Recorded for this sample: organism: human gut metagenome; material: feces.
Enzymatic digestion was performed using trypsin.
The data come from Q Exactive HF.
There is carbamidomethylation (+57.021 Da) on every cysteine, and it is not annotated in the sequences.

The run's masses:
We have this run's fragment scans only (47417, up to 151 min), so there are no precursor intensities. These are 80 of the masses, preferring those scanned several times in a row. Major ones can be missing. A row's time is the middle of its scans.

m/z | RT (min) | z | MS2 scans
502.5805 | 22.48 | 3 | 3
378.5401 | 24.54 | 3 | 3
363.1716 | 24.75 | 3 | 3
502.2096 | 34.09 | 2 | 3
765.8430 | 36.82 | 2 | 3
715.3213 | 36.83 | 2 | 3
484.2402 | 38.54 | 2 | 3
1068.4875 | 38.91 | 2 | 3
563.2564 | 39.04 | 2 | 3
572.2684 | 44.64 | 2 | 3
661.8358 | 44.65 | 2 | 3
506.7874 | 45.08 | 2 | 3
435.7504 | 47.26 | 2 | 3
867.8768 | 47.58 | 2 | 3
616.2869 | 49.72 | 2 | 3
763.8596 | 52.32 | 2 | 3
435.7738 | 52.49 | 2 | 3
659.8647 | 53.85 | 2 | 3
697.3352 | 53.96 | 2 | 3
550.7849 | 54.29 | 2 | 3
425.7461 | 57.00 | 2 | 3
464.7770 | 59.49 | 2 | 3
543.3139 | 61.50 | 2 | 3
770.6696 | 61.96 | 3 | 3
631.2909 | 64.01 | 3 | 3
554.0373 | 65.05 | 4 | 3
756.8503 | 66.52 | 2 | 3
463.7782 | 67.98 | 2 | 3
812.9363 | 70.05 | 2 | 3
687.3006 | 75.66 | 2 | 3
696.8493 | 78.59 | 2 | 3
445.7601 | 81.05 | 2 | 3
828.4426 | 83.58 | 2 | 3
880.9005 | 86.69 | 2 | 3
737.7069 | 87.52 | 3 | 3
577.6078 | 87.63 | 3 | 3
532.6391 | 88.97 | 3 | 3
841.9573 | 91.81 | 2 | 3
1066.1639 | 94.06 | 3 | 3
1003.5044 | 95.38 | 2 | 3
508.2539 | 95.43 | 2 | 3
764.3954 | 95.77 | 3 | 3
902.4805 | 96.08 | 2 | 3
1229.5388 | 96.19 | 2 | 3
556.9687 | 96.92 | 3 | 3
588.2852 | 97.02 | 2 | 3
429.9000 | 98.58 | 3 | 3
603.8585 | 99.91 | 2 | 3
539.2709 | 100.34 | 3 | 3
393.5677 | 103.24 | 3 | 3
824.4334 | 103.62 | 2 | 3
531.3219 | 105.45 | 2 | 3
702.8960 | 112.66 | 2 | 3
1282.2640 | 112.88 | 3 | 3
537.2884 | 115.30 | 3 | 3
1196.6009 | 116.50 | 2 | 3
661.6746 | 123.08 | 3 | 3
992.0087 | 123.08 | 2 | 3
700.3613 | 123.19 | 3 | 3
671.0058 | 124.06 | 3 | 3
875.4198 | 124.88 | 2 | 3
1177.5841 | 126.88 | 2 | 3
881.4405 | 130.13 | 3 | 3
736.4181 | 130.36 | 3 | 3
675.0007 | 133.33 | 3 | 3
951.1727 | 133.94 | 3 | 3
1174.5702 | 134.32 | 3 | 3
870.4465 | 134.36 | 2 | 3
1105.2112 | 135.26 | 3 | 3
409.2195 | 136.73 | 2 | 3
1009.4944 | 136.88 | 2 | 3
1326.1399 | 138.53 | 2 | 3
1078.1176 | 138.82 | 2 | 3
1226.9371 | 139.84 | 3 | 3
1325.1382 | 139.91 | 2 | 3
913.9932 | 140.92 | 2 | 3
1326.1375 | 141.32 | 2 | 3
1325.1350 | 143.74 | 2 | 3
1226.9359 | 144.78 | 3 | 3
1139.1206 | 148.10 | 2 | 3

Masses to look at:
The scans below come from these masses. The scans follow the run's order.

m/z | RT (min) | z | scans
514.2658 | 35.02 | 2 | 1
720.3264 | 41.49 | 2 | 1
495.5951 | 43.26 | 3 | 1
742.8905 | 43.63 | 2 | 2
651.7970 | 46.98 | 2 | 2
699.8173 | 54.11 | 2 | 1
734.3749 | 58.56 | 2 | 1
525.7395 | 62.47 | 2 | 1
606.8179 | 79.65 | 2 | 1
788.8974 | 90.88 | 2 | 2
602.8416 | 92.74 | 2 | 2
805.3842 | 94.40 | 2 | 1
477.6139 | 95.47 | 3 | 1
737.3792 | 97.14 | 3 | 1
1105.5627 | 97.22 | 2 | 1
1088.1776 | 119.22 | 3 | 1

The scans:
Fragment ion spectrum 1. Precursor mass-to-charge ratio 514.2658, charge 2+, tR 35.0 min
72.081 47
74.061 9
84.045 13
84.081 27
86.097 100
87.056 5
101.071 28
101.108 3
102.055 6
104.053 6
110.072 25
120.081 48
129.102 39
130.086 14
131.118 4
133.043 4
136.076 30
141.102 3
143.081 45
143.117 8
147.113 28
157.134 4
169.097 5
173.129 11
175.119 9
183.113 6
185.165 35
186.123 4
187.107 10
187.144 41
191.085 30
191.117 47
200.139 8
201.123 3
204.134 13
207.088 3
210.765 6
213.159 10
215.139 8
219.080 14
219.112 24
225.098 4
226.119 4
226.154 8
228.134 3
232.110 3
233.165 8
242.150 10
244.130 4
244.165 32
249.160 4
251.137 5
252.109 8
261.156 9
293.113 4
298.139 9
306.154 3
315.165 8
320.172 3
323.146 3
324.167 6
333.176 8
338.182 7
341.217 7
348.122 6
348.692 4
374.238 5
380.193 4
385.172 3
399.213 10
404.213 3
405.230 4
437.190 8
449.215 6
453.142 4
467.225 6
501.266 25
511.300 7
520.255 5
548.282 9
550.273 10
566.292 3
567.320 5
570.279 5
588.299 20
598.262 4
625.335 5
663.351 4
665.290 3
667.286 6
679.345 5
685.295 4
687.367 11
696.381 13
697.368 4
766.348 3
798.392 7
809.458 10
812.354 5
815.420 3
Annotated peaks:
* 147.11 = y1
* 244.17 = y2
* 567.32 = y5
* 809.46 = y7
* 405.23 = y7^2
* 219.08 = b2
* 348.12 = b3
* 598.26 = b5
* 685.30 = b6
* 129.10 = y1-18
* 130.09 = y1-17
* 226.15 = y2-18
* 667.29 = b6-18
* 766.35 = b7-18
* 191.09 = a2
* 306.15 = internal HSV-18
* 320.17 = internal LHS-18
* 324.17 = internal HSV
* 338.18 = internal LHS
* 380.19 = internal ELH
* 467.23 = internal ELHS
* 72.08 = imm V
* 84.05 = imm E-18
* 84.08 = imm K-17
* 86.10 = imm L/I
* 101.11 = imm K
* 102.06 = imm E
* 104.05 = imm M
* 110.07 = imm H
Match: SMELHSVPK [medium]

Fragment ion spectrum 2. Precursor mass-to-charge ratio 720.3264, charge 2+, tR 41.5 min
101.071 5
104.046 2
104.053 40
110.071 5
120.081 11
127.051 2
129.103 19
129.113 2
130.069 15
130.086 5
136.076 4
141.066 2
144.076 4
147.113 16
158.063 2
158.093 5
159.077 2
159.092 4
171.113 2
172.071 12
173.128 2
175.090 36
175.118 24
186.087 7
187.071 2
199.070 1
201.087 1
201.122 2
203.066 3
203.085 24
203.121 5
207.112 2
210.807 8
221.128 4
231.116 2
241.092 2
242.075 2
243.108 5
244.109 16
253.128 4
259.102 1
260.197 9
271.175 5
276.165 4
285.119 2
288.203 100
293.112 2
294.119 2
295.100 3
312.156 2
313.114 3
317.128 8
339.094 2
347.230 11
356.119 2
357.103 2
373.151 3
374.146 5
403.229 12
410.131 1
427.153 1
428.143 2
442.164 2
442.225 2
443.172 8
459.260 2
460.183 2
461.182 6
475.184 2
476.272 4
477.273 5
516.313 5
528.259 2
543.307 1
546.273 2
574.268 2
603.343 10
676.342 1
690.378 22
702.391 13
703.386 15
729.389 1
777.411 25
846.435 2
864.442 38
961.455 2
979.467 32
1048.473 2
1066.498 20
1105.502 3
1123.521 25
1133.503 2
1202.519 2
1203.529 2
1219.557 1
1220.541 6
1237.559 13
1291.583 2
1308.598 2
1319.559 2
Annotated peaks:
* 175.12 = y1
* 288.20 = y2
* 403.23 = y3
* 516.31 = y4
* 603.34 = y5
* 690.38 = y6
* 777.41 = y7
* 864.44 = y8
* 979.47 = y9
* 1066.50 = y10
* 1123.52 = y11
* 1237.56 = y12
* 1308.60 = y13
* 203.09 = b2
* 317.13 = b3
* 374.15 = b4
* 461.18 = b5
* 158.09 = y1-17
* 271.18 = y2-17
* 846.44 = y8-18
* 961.46 = y9-18
* 1105.50 = y11-18
* 1219.56 = y12-18
* 1220.54 = y12-17
* 1291.58 = y13-17
* 443.17 = b5-18
* 175.09 = a2
* 144.08 = internal NG-28
* 172.07 = internal NG
* 173.13 = internal SI-28
* 186.09 = internal AN
* 201.12 = internal SI
* 203.07 = internal SD
* 241.09 = internal NGS-18
* 243.11 = internal ANG
* 259.10 = internal NGS
* 104.05 = imm M
* 129.11 = imm R
Match: MANGSDSSSSIDLR [high]

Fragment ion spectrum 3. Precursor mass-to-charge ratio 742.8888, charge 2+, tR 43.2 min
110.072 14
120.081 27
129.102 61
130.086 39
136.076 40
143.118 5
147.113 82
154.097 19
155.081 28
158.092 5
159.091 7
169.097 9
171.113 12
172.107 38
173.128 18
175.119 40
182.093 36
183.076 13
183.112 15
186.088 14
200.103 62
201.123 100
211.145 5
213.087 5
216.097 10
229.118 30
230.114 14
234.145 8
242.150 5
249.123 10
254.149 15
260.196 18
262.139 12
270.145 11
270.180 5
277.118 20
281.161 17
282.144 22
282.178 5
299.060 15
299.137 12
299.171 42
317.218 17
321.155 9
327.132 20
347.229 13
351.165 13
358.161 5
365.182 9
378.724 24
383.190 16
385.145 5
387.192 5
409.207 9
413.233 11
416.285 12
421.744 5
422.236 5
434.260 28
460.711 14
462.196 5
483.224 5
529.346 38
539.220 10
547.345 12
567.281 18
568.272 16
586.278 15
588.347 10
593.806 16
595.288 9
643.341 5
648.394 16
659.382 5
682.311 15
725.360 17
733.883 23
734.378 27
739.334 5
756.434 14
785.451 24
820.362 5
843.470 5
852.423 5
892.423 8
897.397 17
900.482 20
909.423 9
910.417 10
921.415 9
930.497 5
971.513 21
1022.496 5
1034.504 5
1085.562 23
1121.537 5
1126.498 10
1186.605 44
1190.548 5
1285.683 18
Annotated peaks:
* 147.11 = y1
* 260.20 = y2
* 347.23 = y3
* 434.26 = y4
* 547.35 = y5
* 648.39 = y6
* 785.45 = y7
* 900.48 = y8
* 971.51 = y9
* 1085.56 = y10
* 1186.61 = y11
* 593.81 = y11^2
* 1285.68 = y12
* 643.34 = y12^2
* 200.10 = b2
* 299.17 = b3
* 129.10 = y1-18
* 130.09 = y1-17
* 182.09 = b2-18
* 183.08 = b2-17
* 281.16 = b3-18
* 282.14 = b3-17
* 383.19 = b4-17
* 568.27 = b6-17
* 682.31 = b7-18
* 820.36 = b8-17
* 460.71 = b9-18^2
* 172.11 = a2
* 733.88 = prec-18^2
* 734.38 = prec-17^2
* 143.12 = internal AV-28
* 158.09 = internal NA-28
* 171.11 = internal AV
* 173.13 = internal VT-28
* 183.11 = internal VT-18
* 186.09 = internal NA
* 201.12 = internal VT
* 216.10 = internal TN
* 110.07 = imm H
Match: QAVTNADHTISSIK [high]
Likely co-fragmented peptide: DLETQSQDGTFDK (2+), giving b2 229.12, y2 262.14, b3 358.16, y3 409.21, y5 567.28, y8 897.40, y10 1126.50

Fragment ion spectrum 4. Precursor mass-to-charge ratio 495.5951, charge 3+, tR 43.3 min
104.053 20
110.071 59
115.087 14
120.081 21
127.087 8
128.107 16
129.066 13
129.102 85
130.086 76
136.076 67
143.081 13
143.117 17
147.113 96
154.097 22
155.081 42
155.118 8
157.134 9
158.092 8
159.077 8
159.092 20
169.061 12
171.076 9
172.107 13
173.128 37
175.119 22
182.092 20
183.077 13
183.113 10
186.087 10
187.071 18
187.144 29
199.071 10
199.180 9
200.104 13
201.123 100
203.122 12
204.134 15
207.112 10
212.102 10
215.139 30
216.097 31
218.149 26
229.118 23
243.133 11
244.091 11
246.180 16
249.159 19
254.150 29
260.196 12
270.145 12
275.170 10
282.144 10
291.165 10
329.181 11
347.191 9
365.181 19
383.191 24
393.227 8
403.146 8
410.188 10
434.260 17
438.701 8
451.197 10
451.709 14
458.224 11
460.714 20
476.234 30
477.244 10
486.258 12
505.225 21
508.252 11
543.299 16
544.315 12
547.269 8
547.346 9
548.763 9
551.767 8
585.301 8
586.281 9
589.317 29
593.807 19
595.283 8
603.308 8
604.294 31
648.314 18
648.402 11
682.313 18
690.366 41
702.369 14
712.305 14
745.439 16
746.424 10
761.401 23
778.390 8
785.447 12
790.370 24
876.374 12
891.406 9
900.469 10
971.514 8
The same neutral mass as scan 3, in a different charge state and at about the same time. The peaks in common include scan 3's y2, y4, y5, y6, y7, y8, y9 and y11^2.
Annotated peaks:
* 147.11 = y1
* 260.20 = y2
* 434.26 = y4
* 547.35 = y5
* 648.40 = y6
* 785.45 = y7
* 393.23 = y7^2
* 900.47 = y8
* 971.51 = y9
* 486.26 = y9^2
* 593.81 = y11^2
* 200.10 = b2
* 585.30 = b6
* 129.10 = y1-18
* 130.09 = y1-17
* 182.09 = b2-18
* 183.08 = b2-17
* 282.14 = b3-17
* 383.19 = b4-17
* 682.31 = b7-18
* 410.19 = b8-18^2
* 460.71 = b9-18^2
* 604.29 = b12-18^2
* 172.11 = a2
* 110.07 = imm H
Match: QAVTNADHTISSIK [high]

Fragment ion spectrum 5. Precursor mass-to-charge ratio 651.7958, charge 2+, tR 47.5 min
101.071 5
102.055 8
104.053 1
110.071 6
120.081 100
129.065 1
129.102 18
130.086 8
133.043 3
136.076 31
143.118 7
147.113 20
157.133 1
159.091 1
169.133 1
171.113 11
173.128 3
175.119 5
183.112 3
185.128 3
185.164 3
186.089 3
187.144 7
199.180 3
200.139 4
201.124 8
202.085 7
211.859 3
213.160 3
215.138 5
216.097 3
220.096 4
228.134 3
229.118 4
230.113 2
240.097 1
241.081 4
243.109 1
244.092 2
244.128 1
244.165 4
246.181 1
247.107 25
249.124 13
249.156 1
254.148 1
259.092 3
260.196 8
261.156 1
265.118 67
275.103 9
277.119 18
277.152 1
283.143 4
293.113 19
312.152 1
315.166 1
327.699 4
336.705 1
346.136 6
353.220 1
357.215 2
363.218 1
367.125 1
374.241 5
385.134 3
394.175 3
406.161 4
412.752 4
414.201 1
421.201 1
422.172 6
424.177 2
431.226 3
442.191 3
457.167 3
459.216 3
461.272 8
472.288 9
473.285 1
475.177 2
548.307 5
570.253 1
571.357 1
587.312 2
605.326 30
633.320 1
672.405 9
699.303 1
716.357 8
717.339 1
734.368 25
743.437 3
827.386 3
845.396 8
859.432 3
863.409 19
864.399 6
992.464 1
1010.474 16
Annotated peaks:
* 147.11 = y1
* 260.20 = y2
* 374.24 = y3
* 461.27 = y4
* 548.31 = y5
* 605.33 = y6
* 734.37 = y7
* 863.41 = y8
* 1010.47 = y9
* 293.11 = b2
* 129.10 = y1-18
* 130.09 = y1-17
* 357.22 = y3-17
* 587.31 = y6-18
* 716.36 = y7-18
* 717.34 = y7-17
* 845.40 = y8-18
* 992.46 = y9-18
* 275.10 = b2-18
* 422.17 = b3-18
* 102.06 = a1
* 265.12 = a2
* 200.14 = internal NI-28
* 228.13 = internal NI
* 241.08 = internal EE-18
* 249.12 = internal FE-28
* 259.09 = internal EE
* 277.12 = internal FE
* 315.17 = internal SNI
* 346.14 = internal GSSN
* 406.16 = internal FEE
* 120.08 = imm F
* 136.08 = imm Y
Match: EYFEEGSSNIK [high]

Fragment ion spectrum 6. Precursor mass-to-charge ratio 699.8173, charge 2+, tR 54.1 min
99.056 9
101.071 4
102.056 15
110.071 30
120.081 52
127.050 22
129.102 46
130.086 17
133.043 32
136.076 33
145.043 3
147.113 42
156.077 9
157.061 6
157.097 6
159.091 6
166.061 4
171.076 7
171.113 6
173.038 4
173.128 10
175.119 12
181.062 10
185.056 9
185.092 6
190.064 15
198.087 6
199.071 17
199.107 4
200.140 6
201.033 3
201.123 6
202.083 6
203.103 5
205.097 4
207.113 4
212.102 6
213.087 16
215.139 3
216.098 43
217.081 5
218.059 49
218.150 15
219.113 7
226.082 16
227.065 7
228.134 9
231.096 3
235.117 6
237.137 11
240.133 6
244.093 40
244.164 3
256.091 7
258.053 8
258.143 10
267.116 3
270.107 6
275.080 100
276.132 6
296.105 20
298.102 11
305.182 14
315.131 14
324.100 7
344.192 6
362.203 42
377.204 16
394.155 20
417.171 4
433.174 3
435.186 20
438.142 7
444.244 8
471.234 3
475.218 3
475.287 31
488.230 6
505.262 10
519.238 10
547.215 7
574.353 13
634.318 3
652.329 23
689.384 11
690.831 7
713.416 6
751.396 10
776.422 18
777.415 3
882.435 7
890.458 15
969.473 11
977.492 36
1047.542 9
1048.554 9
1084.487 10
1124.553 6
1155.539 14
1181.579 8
Annotated peaks:
* 147.11 = y1
* 218.15 = y2
* 305.18 = y3
* 362.20 = y4
* 475.29 = y5
* 574.35 = y6
* 689.38 = y7
* 776.42 = y8
* 890.46 = y9
* 977.49 = y10
* 1124.55 = y11
* 1181.58 = y12
* 218.06 = b2
* 275.08 = b3
* 129.10 = y1-18
* 130.09 = y1-17
* 200.14 = y2-18
* 201.12 = y2-17
* 344.19 = y4-18
* 133.04 = a1
* 190.06 = a2
* 198.09 = internal GSA-18
* 216.10 = internal GSA
* 240.13 = internal LGS-18
* 258.14 = internal LGS
* 120.08 = imm F
Match: CGGFSNSDVLGSAK [high]

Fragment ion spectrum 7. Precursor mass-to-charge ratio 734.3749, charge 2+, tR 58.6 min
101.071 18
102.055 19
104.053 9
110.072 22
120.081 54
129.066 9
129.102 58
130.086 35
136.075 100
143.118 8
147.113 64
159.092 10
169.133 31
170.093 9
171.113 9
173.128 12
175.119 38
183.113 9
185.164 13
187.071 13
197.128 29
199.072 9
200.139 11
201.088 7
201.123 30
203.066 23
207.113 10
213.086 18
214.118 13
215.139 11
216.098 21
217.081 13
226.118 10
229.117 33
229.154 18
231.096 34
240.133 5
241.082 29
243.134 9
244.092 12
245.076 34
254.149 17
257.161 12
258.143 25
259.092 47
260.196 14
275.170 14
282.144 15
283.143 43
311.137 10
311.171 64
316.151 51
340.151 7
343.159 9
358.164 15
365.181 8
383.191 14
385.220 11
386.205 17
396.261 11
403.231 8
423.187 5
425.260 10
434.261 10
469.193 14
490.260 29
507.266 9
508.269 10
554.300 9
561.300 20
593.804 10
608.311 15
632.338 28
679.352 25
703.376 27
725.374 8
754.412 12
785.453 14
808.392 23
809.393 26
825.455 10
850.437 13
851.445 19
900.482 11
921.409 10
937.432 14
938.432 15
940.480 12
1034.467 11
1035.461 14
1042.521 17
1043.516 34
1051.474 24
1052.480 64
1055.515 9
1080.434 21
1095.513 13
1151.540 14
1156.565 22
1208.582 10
Against scan 3, this peptide measures about 17.03 Da lighter. Recurring here: scan 3's y1, y2, y4, y7, y8 and y11^2. Shifted by that mass: scan 3's b3 to 282.14.
Annotated peaks:
* 147.11 = y1
* 260.20 = y2
* 434.26 = y4
* 785.45 = y7
* 900.48 = y8
* 593.80 = y11^2
* 282.14 = b3
* 383.19 = b4
* 921.41 = b9
* 129.10 = y1-18
* 130.09 = y1-17
* 365.18 = b4-18
* 254.15 = a3
* 725.37 = prec-18^2
* 101.07 = imm Q
* 110.07 = imm H
Match: (pyro)-QAVTNADHTISSIK [fairly high]
Likely co-fragmented peptide: SDLVNEEATGQFR (2+), giving y1 175.12, b2 203.07, b3 316.15, y4 507.27, y5 608.31, y6 679.35, y7 808.39, y8 937.43, y9 1051.47

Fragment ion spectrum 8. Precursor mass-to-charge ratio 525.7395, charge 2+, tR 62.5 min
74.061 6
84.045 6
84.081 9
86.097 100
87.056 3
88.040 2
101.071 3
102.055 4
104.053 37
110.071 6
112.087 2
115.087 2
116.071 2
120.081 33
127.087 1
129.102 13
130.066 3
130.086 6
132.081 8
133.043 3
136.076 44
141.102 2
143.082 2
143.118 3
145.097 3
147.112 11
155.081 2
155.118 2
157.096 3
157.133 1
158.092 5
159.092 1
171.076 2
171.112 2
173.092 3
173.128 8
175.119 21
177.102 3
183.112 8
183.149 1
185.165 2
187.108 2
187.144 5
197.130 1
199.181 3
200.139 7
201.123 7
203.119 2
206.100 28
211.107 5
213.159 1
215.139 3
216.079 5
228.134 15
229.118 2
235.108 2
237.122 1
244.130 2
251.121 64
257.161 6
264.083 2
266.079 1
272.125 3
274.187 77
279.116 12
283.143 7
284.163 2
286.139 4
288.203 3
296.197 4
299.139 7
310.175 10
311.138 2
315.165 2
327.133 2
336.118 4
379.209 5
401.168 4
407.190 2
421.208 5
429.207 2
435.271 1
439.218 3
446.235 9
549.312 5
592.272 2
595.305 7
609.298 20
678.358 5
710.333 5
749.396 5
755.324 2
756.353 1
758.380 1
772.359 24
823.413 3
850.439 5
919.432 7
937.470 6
Annotated peaks:
* 175.12 = y1
* 274.19 = y2
* 446.24 = y4
* 609.30 = y5
* 772.36 = y6
* 919.43 = y7
* 279.12 = b2
* 158.09 = y1-17
* 257.16 = y2-17
* 429.21 = y4-17
* 592.27 = y5-17
* 251.12 = a2
* 272.13 = internal GDV
* 283.14 = internal FY-28
* 299.14 = internal YY-28
* 311.14 = internal FY
* 327.13 = internal YY
* 336.12 = internal YGD
* 88.04 = imm D
* 104.05 = imm M
* 112.09 = imm R-17
* 120.08 = imm F
* 136.08 = imm Y
Match: MFYYGDVR [fairly high]

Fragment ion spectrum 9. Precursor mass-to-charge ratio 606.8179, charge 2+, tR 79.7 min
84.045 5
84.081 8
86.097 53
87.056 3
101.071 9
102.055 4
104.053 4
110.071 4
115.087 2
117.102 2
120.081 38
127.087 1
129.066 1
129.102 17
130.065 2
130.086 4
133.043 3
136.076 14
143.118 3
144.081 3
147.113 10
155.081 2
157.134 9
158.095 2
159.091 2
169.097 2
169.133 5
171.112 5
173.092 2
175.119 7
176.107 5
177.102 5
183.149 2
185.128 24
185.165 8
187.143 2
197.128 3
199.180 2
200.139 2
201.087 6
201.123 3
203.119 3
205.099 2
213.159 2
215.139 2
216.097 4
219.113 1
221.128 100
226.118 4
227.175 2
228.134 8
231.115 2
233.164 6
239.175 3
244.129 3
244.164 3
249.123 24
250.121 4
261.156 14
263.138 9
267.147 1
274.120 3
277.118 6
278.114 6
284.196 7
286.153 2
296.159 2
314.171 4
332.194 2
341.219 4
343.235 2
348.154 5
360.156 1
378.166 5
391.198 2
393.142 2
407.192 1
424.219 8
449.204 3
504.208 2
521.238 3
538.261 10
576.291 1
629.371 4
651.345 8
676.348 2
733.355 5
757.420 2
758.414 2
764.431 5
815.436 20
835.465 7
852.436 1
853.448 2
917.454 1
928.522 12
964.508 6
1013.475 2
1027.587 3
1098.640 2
Annotated peaks:
* 147.11 = y1
* 261.16 = y2
* 424.22 = y3
* 538.26 = y4
* 651.35 = y5
* 764.43 = y6
* 835.47 = y7
* 964.51 = y8
* 249.12 = b2
* 378.17 = b3
* 449.20 = b4
* 129.10 = y1-18
* 130.09 = y1-17
* 244.13 = y2-17
* 407.19 = y3-17
* 521.24 = y4-17
* 231.12 = b2-18
* 360.16 = b3-18
* 221.13 = a2
* 157.13 = internal AL-28
* 173.09 = internal EA-28
* 185.13 = internal AL
* 199.18 = internal LL-28
* 200.14 = internal LN-28
* 201.09 = internal EA
* 227.18 = internal LL
* 228.13 = internal LN
* 277.12 = internal FE
* 278.11 = internal NY
* 296.16 = internal EAL-18
* 314.17 = internal EAL
* 341.22 = internal LLN
* 348.15 = internal FEA
* 391.20 = internal LNY
* 84.05 = imm E-18
* 84.08 = imm K-17
* 86.10 = imm L/I
* 87.06 = imm N
* 102.06 = imm E
* 120.08 = imm F
* 136.08 = imm Y
Match: TFEALLNYNK [high]

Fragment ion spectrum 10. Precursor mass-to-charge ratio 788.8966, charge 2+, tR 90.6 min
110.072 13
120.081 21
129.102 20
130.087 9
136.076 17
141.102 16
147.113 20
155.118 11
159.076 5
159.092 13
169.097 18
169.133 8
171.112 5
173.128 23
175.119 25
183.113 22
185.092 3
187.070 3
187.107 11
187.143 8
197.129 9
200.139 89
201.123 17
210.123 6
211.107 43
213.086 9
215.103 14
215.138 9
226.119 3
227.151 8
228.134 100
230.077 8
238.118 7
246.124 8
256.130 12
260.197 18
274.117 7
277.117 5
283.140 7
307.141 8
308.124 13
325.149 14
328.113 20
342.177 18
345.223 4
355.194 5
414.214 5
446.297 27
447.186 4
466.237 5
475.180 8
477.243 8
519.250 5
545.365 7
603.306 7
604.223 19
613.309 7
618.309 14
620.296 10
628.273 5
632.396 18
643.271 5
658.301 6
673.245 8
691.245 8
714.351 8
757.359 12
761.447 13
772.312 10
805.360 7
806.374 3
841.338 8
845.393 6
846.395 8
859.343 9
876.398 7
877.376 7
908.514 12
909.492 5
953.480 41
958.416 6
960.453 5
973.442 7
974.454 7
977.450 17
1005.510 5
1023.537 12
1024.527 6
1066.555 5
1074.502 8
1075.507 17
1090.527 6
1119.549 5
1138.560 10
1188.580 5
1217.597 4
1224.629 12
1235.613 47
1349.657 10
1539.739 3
Annotated peaks:
* 147.11 = y1
* 260.20 = y2
* 446.30 = y4
* 545.37 = y5
* 632.40 = y6
* 761.45 = y7
* 908.51 = y8
* 1023.54 = y9
* 1138.56 = y10
* 1235.61 = y11
* 618.31 = y11^2
* 1349.66 = y12
* 228.13 = b2
* 342.18 = b3
* 129.10 = y1-18
* 130.09 = y1-17
* 1217.60 = y11-18
* 210.12 = b2-18
* 211.11 = b2-17
* 325.15 = b3-17
* 200.14 = a2
* 169.10 = internal SV-18
* 185.09 = internal PD-28
* 187.11 = internal SV
* 213.09 = internal PD
* 277.12 = internal FE
* 328.11 = internal PDD
* 475.18 = internal PDDF
* 604.22 = internal PDDFE
* 120.08 = imm F
Match: NLNPDDFESVSVLK [high]

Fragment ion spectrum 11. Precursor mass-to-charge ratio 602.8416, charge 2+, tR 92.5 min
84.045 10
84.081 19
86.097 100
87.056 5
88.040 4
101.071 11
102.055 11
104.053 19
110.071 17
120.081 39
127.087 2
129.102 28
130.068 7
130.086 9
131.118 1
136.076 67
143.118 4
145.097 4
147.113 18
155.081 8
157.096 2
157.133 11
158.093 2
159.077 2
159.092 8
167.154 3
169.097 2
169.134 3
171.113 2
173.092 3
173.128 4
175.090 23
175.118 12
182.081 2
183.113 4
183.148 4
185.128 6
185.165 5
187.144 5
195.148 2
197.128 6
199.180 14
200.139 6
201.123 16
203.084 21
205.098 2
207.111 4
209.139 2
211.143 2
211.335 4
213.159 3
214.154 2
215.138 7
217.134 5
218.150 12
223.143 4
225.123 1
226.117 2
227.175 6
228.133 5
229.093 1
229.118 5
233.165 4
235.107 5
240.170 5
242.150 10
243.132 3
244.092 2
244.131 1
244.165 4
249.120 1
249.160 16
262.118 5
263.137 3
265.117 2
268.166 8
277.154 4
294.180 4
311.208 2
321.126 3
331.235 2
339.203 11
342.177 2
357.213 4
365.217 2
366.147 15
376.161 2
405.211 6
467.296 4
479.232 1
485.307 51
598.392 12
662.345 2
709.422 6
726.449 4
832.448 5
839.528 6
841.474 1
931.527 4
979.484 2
Annotated peaks:
* 147.11 = y1
* 218.15 = y2
* 331.24 = y3
* 485.31 = y5
* 598.39 = y6
* 726.45 = y7
* 839.53 = y8
* 203.08 = b2
* 366.15 = b3
* 479.23 = b4
* 129.10 = y1-18
* 130.09 = y1-17
* 200.14 = y2-18
* 201.12 = y2-17
* 709.42 = y7-17
* 175.09 = a2
* 127.09 = internal PG-28
* 143.12 = internal GI-28
* 155.08 = internal PG
* 157.13 = internal IA-28
* 171.11 = internal GI
* 183.15 = internal IP-28
* 185.13 = internal IA
* 207.11 = internal AY-28
* 211.14 = internal IP
* 214.15 = internal LQ-28
* 235.11 = internal AY
* 242.15 = internal LQ
* 249.16 = internal YL-28
* 268.17 = internal IPG
* 277.15 = internal YL
* 339.20 = internal QIP
* 405.21 = internal YLQ
* 84.05 = imm Q-17
* 84.08 = imm K-17
* 86.10 = imm L/I
* 101.07 = imm Q
* 104.05 = imm M
* 136.08 = imm Y
Match: MAYLQIPGIAK [high]

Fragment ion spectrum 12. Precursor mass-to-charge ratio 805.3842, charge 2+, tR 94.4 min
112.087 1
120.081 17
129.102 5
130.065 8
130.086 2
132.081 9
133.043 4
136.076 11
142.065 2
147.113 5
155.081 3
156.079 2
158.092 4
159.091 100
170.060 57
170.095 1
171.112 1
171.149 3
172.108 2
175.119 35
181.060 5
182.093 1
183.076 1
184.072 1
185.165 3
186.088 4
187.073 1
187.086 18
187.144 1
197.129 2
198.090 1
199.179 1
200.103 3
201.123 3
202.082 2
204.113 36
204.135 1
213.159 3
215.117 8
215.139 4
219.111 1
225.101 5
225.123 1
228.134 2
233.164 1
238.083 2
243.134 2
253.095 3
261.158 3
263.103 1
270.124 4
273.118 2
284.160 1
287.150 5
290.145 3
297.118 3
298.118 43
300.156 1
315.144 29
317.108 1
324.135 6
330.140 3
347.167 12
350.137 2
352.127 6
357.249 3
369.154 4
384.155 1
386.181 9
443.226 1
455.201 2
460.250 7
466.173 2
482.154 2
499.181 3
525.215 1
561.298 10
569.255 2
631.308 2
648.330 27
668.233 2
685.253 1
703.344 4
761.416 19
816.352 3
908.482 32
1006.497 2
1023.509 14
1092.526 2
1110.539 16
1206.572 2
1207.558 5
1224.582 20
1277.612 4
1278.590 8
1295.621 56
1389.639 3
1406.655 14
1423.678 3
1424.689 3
Annotated peaks:
* 175.12 = y1
* 290.15 = y2
* 347.17 = y3
* 460.25 = y4
* 561.30 = y5
* 648.33 = y6
* 761.42 = y7
* 908.48 = y8
* 1023.51 = y9
* 1110.54 = y10
* 1224.58 = y11
* 1295.62 = y12
* 1423.68 = y13
* 315.14 = b2
* 386.18 = b3
* 158.09 = y1-17
* 273.12 = y2-17
* 330.14 = y3-17
* 443.23 = y4-17
* 631.31 = y6-17
* 1092.53 = y10-18
* 1206.57 = y11-18
* 1207.56 = y11-17
* 1277.61 = y12-18
* 1278.59 = y12-17
* 1406.66 = y13-17
* 703.34 = y13-18^2
* 298.12 = b2-17
* 369.15 = b3-17
* 685.25 = b6-17
* 287.15 = a2
* 171.11 = internal LG
* 172.11 = internal QA-28
* 184.07 = internal NS-18
* 186.09 = internal AN
* 187.14 = internal TL-28
* 197.13 = internal TL-18
* 200.10 = internal QA
* 201.12 = internal LS
* 202.08 = internal NS
* 215.14 = internal TL
* 233.16 = internal FL-28
* 261.16 = internal FL
* 263.10 = internal DF
* 317.11 = internal NSD
* 350.14 = internal SDF
* 112.09 = imm R-17
* 120.08 = imm F
* 159.09 = imm W
* 1424.69 = y13 M+1
Match: WQANSDFLSTLGDR [high]

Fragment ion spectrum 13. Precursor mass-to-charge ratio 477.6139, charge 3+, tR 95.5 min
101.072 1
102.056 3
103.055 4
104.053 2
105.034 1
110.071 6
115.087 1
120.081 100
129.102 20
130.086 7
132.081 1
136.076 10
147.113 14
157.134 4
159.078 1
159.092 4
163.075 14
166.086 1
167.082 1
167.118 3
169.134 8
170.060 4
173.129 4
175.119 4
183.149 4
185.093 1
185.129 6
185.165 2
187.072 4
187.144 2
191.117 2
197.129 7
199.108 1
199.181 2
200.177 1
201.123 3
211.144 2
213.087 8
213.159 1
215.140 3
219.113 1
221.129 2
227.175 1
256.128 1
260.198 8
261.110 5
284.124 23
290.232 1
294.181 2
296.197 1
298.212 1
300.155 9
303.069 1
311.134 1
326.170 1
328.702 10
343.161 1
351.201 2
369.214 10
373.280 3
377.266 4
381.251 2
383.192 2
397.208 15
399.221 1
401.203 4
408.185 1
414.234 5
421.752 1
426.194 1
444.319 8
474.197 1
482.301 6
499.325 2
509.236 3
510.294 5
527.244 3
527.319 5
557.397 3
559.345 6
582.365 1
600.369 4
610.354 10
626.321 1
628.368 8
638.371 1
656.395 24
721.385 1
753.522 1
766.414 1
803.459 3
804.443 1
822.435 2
Annotated peaks:
* 147.11 = y1
* 260.20 = y2
* 373.28 = y3
* 187.14 = y3^2
* 444.32 = y4
* 559.35 = y5
* 656.40 = y6
* 328.70 = y6^2
* 803.46 = y7
* 414.23 = b4
* 527.32 = b5
* 628.37 = b6
* 129.10 = y1-18
* 130.09 = y1-17
* 211.14 = b2-17
* 397.21 = b4-17
* 199.11 = b4-17^2
* 510.29 = b5-17
* 610.35 = b6-18
* 200.18 = a2
* 499.33 = a5
* 600.37 = a6
* 157.13 = internal AL-28
* 159.08 = internal GE-28
* 185.09 = internal PD-28
* 185.13 = internal AL
* 187.07 = internal GE
* 197.13 = internal LT-18
* 199.18 = internal LL-28
* 213.09 = internal PD
* 215.14 = internal LT
* 227.18 = internal LL
* 284.12 = internal PDA
* 298.21 = internal ALL
* 300.16 = internal GEL
* 399.22 = internal VGEL
* 401.20 = internal GELT
* 102.06 = imm E
* 120.08 = imm F
Match: KVGELTFPDALLK [high]

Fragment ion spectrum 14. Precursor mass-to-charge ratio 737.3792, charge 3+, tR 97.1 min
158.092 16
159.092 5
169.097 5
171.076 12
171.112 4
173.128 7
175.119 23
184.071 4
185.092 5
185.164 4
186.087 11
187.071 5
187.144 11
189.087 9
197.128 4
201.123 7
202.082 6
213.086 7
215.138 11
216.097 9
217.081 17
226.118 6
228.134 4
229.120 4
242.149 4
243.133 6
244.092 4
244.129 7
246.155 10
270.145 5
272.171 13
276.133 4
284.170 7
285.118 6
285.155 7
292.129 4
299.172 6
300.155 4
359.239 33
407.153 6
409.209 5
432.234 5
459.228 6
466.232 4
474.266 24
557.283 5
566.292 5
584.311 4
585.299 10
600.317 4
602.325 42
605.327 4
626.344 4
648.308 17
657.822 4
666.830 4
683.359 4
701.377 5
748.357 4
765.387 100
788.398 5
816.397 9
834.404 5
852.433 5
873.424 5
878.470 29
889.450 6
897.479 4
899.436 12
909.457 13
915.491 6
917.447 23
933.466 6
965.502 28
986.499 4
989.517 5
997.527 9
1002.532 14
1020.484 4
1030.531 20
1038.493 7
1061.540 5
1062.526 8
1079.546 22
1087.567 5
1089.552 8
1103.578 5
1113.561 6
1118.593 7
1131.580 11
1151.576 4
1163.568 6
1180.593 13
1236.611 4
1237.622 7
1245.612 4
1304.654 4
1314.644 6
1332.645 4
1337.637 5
Annotated peaks:
* 175.12 = y1
* 246.16 = y2
* 359.24 = y3
* 474.27 = y4
* 602.33 = y5
* 765.39 = y6
* 878.47 = y7
* 965.50 = y8
* 1079.55 = y9
* 1180.59 = y10
* 997.53 = y17^2
* 217.08 = b2
* 648.31 = b5
* 816.40 = b7
* 917.45 = b8
* 459.23 = b8^2
* 1030.53 = b9
* 1131.58 = b10
* 566.29 = b10^2
* 1245.61 = b11
* 1332.65 = b12
* 666.83 = b12^2
* 158.09 = y1-17
* 229.12 = y4-17^2
* 584.31 = y5-18
* 585.30 = y5-17
* 748.36 = y6-17
* 1061.54 = y9-18
* 1062.53 = y9-17
* 1163.57 = y10-17
* 899.44 = b8-18
* 1113.56 = b10-18
* 557.28 = b10-18^2
* 1314.64 = b12-18
* 657.82 = b12-18^2
* 189.09 = a2
* 788.40 = a7
* 889.45 = a8
* 1002.53 = a9
* 1103.58 = a10
* 1304.65 = a12
* 169.10 = internal PA
* 173.13 = internal SL-28
* 184.07 = internal NS-18
* 187.14 = internal TL-28
* 197.13 = internal TL-18
* 201.12 = internal SL
* 202.08 = internal NS
* 215.14 = internal TL
* 216.10 = internal TN
* 244.09 = internal QD
* 270.15 = internal PAT
* 276.13 = internal FQ
* 292.13 = internal YQ
* 300.16 = internal DLA
* 407.15 = internal YQD
* 432.23 = internal FQR
Match: TDFQRPATLTNSLYQDLAR [high]
Likely co-fragmented peptide: NAVEMEANLFGVVNDTNDKK (3+), giving b2 186.09, b3 285.16, y5 605.33, y8 933.47, y10 1089.55, y11 1236.61

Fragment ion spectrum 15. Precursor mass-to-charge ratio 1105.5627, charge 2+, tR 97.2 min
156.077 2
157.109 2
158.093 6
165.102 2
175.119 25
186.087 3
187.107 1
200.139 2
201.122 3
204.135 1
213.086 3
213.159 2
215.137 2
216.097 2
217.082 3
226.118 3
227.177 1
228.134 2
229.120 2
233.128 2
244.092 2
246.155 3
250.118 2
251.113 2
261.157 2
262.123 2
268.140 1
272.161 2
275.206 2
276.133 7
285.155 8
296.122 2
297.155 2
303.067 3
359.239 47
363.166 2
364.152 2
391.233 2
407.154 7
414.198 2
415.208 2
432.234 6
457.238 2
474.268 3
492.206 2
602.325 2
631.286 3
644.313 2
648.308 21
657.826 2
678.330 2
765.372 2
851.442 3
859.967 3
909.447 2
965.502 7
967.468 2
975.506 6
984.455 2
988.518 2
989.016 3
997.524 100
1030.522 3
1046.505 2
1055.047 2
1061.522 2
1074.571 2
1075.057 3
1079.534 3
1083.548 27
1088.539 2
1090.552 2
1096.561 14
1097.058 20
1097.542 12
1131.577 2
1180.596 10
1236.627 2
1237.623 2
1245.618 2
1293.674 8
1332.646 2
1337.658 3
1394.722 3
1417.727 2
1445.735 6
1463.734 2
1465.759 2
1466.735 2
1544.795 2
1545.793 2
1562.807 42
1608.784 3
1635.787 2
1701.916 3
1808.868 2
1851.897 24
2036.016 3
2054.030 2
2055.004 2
The same neutral mass as scan 14, in a different charge state and at about the same time. Recurring here: that scan's y2, y3, y4, y5, y8, y9, y10 and y17^2.
Annotated peaks:
* 175.12 = y1
* 246.16 = y2
* 359.24 = y3
* 474.27 = y4
* 602.33 = y5
* 965.50 = y8
* 1079.53 = y9
* 1180.60 = y10
* 1293.67 = y11
* 1394.72 = y12
* 1465.76 = y13
* 1562.81 = y14
* 859.97 = y15^2
* 997.52 = y17^2
* 1055.05 = y18^2
* 217.08 = b2
* 364.15 = b3
* 492.21 = b4
* 648.31 = b5
* 1030.52 = b9
* 1131.58 = b10
* 1245.62 = b11
* 1332.65 = b12
* 1445.74 = b13
* 1608.78 = b14
* 1851.90 = b16
* 2036.02 = b18
* 157.11 = y1-18
* 158.09 = y1-17
* 457.24 = y4-17
* 1061.52 = y9-18
* 1544.80 = y14-18
* 1545.79 = y14-17
* 1701.92 = y15-17
* 851.44 = y15-17^2
* 988.52 = y17-18^2
* 989.02 = y17-17^2
* 631.29 = b5-17
* 657.83 = b12-18^2
* 1096.56 = prec-18^2
* 1097.06 = prec-17^2
* 201.12 = internal SL
* 215.14 = internal TL
* 216.10 = internal TN
* 229.12 = internal DL
* 244.09 = internal QD
* 276.13 = internal FQ
* 407.15 = internal YQD
* 432.23 = internal FQR
Match: TDFQRPATLTNSLYQDLAR [high]

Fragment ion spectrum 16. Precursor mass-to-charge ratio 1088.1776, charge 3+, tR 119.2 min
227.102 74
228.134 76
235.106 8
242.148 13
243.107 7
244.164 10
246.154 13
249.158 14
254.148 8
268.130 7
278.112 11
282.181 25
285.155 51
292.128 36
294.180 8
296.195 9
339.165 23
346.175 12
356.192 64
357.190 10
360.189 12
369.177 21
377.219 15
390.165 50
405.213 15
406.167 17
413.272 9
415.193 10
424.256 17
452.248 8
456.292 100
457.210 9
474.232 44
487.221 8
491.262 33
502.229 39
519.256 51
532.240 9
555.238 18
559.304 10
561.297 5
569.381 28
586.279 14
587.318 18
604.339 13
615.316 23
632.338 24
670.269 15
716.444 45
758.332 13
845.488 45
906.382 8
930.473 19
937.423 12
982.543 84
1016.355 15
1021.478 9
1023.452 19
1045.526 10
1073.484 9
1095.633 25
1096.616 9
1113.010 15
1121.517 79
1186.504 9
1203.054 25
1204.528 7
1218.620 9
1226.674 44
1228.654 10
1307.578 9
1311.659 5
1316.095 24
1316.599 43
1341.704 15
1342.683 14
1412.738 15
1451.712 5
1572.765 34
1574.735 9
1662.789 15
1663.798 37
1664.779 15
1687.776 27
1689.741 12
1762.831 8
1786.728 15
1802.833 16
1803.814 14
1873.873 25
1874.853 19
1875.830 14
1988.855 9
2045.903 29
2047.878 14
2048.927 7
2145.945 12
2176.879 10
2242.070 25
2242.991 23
Annotated peaks:
* 246.15 = y2
* 456.29 = y4
* 569.38 = y5
* 716.44 = y6
* 845.49 = y7
* 982.54 = y8
* 1095.63 = y9
* 1226.67 = y10
* 1341.70 = y11
* 1412.74 = y12
* 1572.77 = y13
* 1687.78 = y14
* 1802.83 = y15
* 1873.87 = y16
* 937.42 = y16^2
* 1988.86 = y17
* 2045.90 = y18
* 1023.45 = y18^2
* 1121.52 = y20^2
* 1203.05 = y21^2
* 1316.10 = y23^2
* 1574.74 = y28^2
* 228.13 = b2
* 285.16 = b3
* 356.19 = b4
* 519.26 = b5
* 632.34 = b6
* 1113.01 = y20-17^2
* 1307.58 = y23-17^2
* 268.13 = b3-17
* 339.17 = b4-17
* 502.23 = b5-17
* 615.32 = b6-17
* 491.26 = a5
* 227.10 = internal PE
* 235.11 = internal AY
* 242.15 = internal IGA
* 254.15 = internal PVG
* 282.18 = internal PIA
* 292.13 = internal GAY
* 360.19 = internal YPV
* 369.18 = internal PVGD
* 390.17 = internal PEY
* 405.21 = internal IGAY
* 487.22 = internal PEYP
* 555.24 = internal PVGDAD
* 1316.60 = y23^2 M+1
Match: NIGAYIPEYPVGDADDCADMIHEFLPIAR [high]

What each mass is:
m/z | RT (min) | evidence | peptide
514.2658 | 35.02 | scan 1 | SMELHSVPK (uncertain)
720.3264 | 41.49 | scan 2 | MANGSDSSSSIDLR
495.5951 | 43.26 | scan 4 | QAVTNADHTISSIK
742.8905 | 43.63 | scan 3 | QAVTNADHTISSIK
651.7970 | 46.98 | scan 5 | EYFEEGSSNIK
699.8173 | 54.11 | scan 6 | CGGFSNSDVLGSAK
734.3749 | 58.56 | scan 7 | (pyro)-QAVTNADHTISSIK
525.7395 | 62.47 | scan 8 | MFYYGDVR
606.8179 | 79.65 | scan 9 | TFEALLNYNK
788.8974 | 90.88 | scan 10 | NLNPDDFESVSVLK
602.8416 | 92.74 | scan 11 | MAYLQIPGIAK
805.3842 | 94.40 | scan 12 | WQANSDFLSTLGDR
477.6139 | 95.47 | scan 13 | KVGELTFPDALLK
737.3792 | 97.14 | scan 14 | TDFQRPATLTNSLYQDLAR
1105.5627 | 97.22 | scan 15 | TDFQRPATLTNSLYQDLAR
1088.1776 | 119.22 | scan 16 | NIGAYIPEYPVGDADDCADMIHEFLPIAR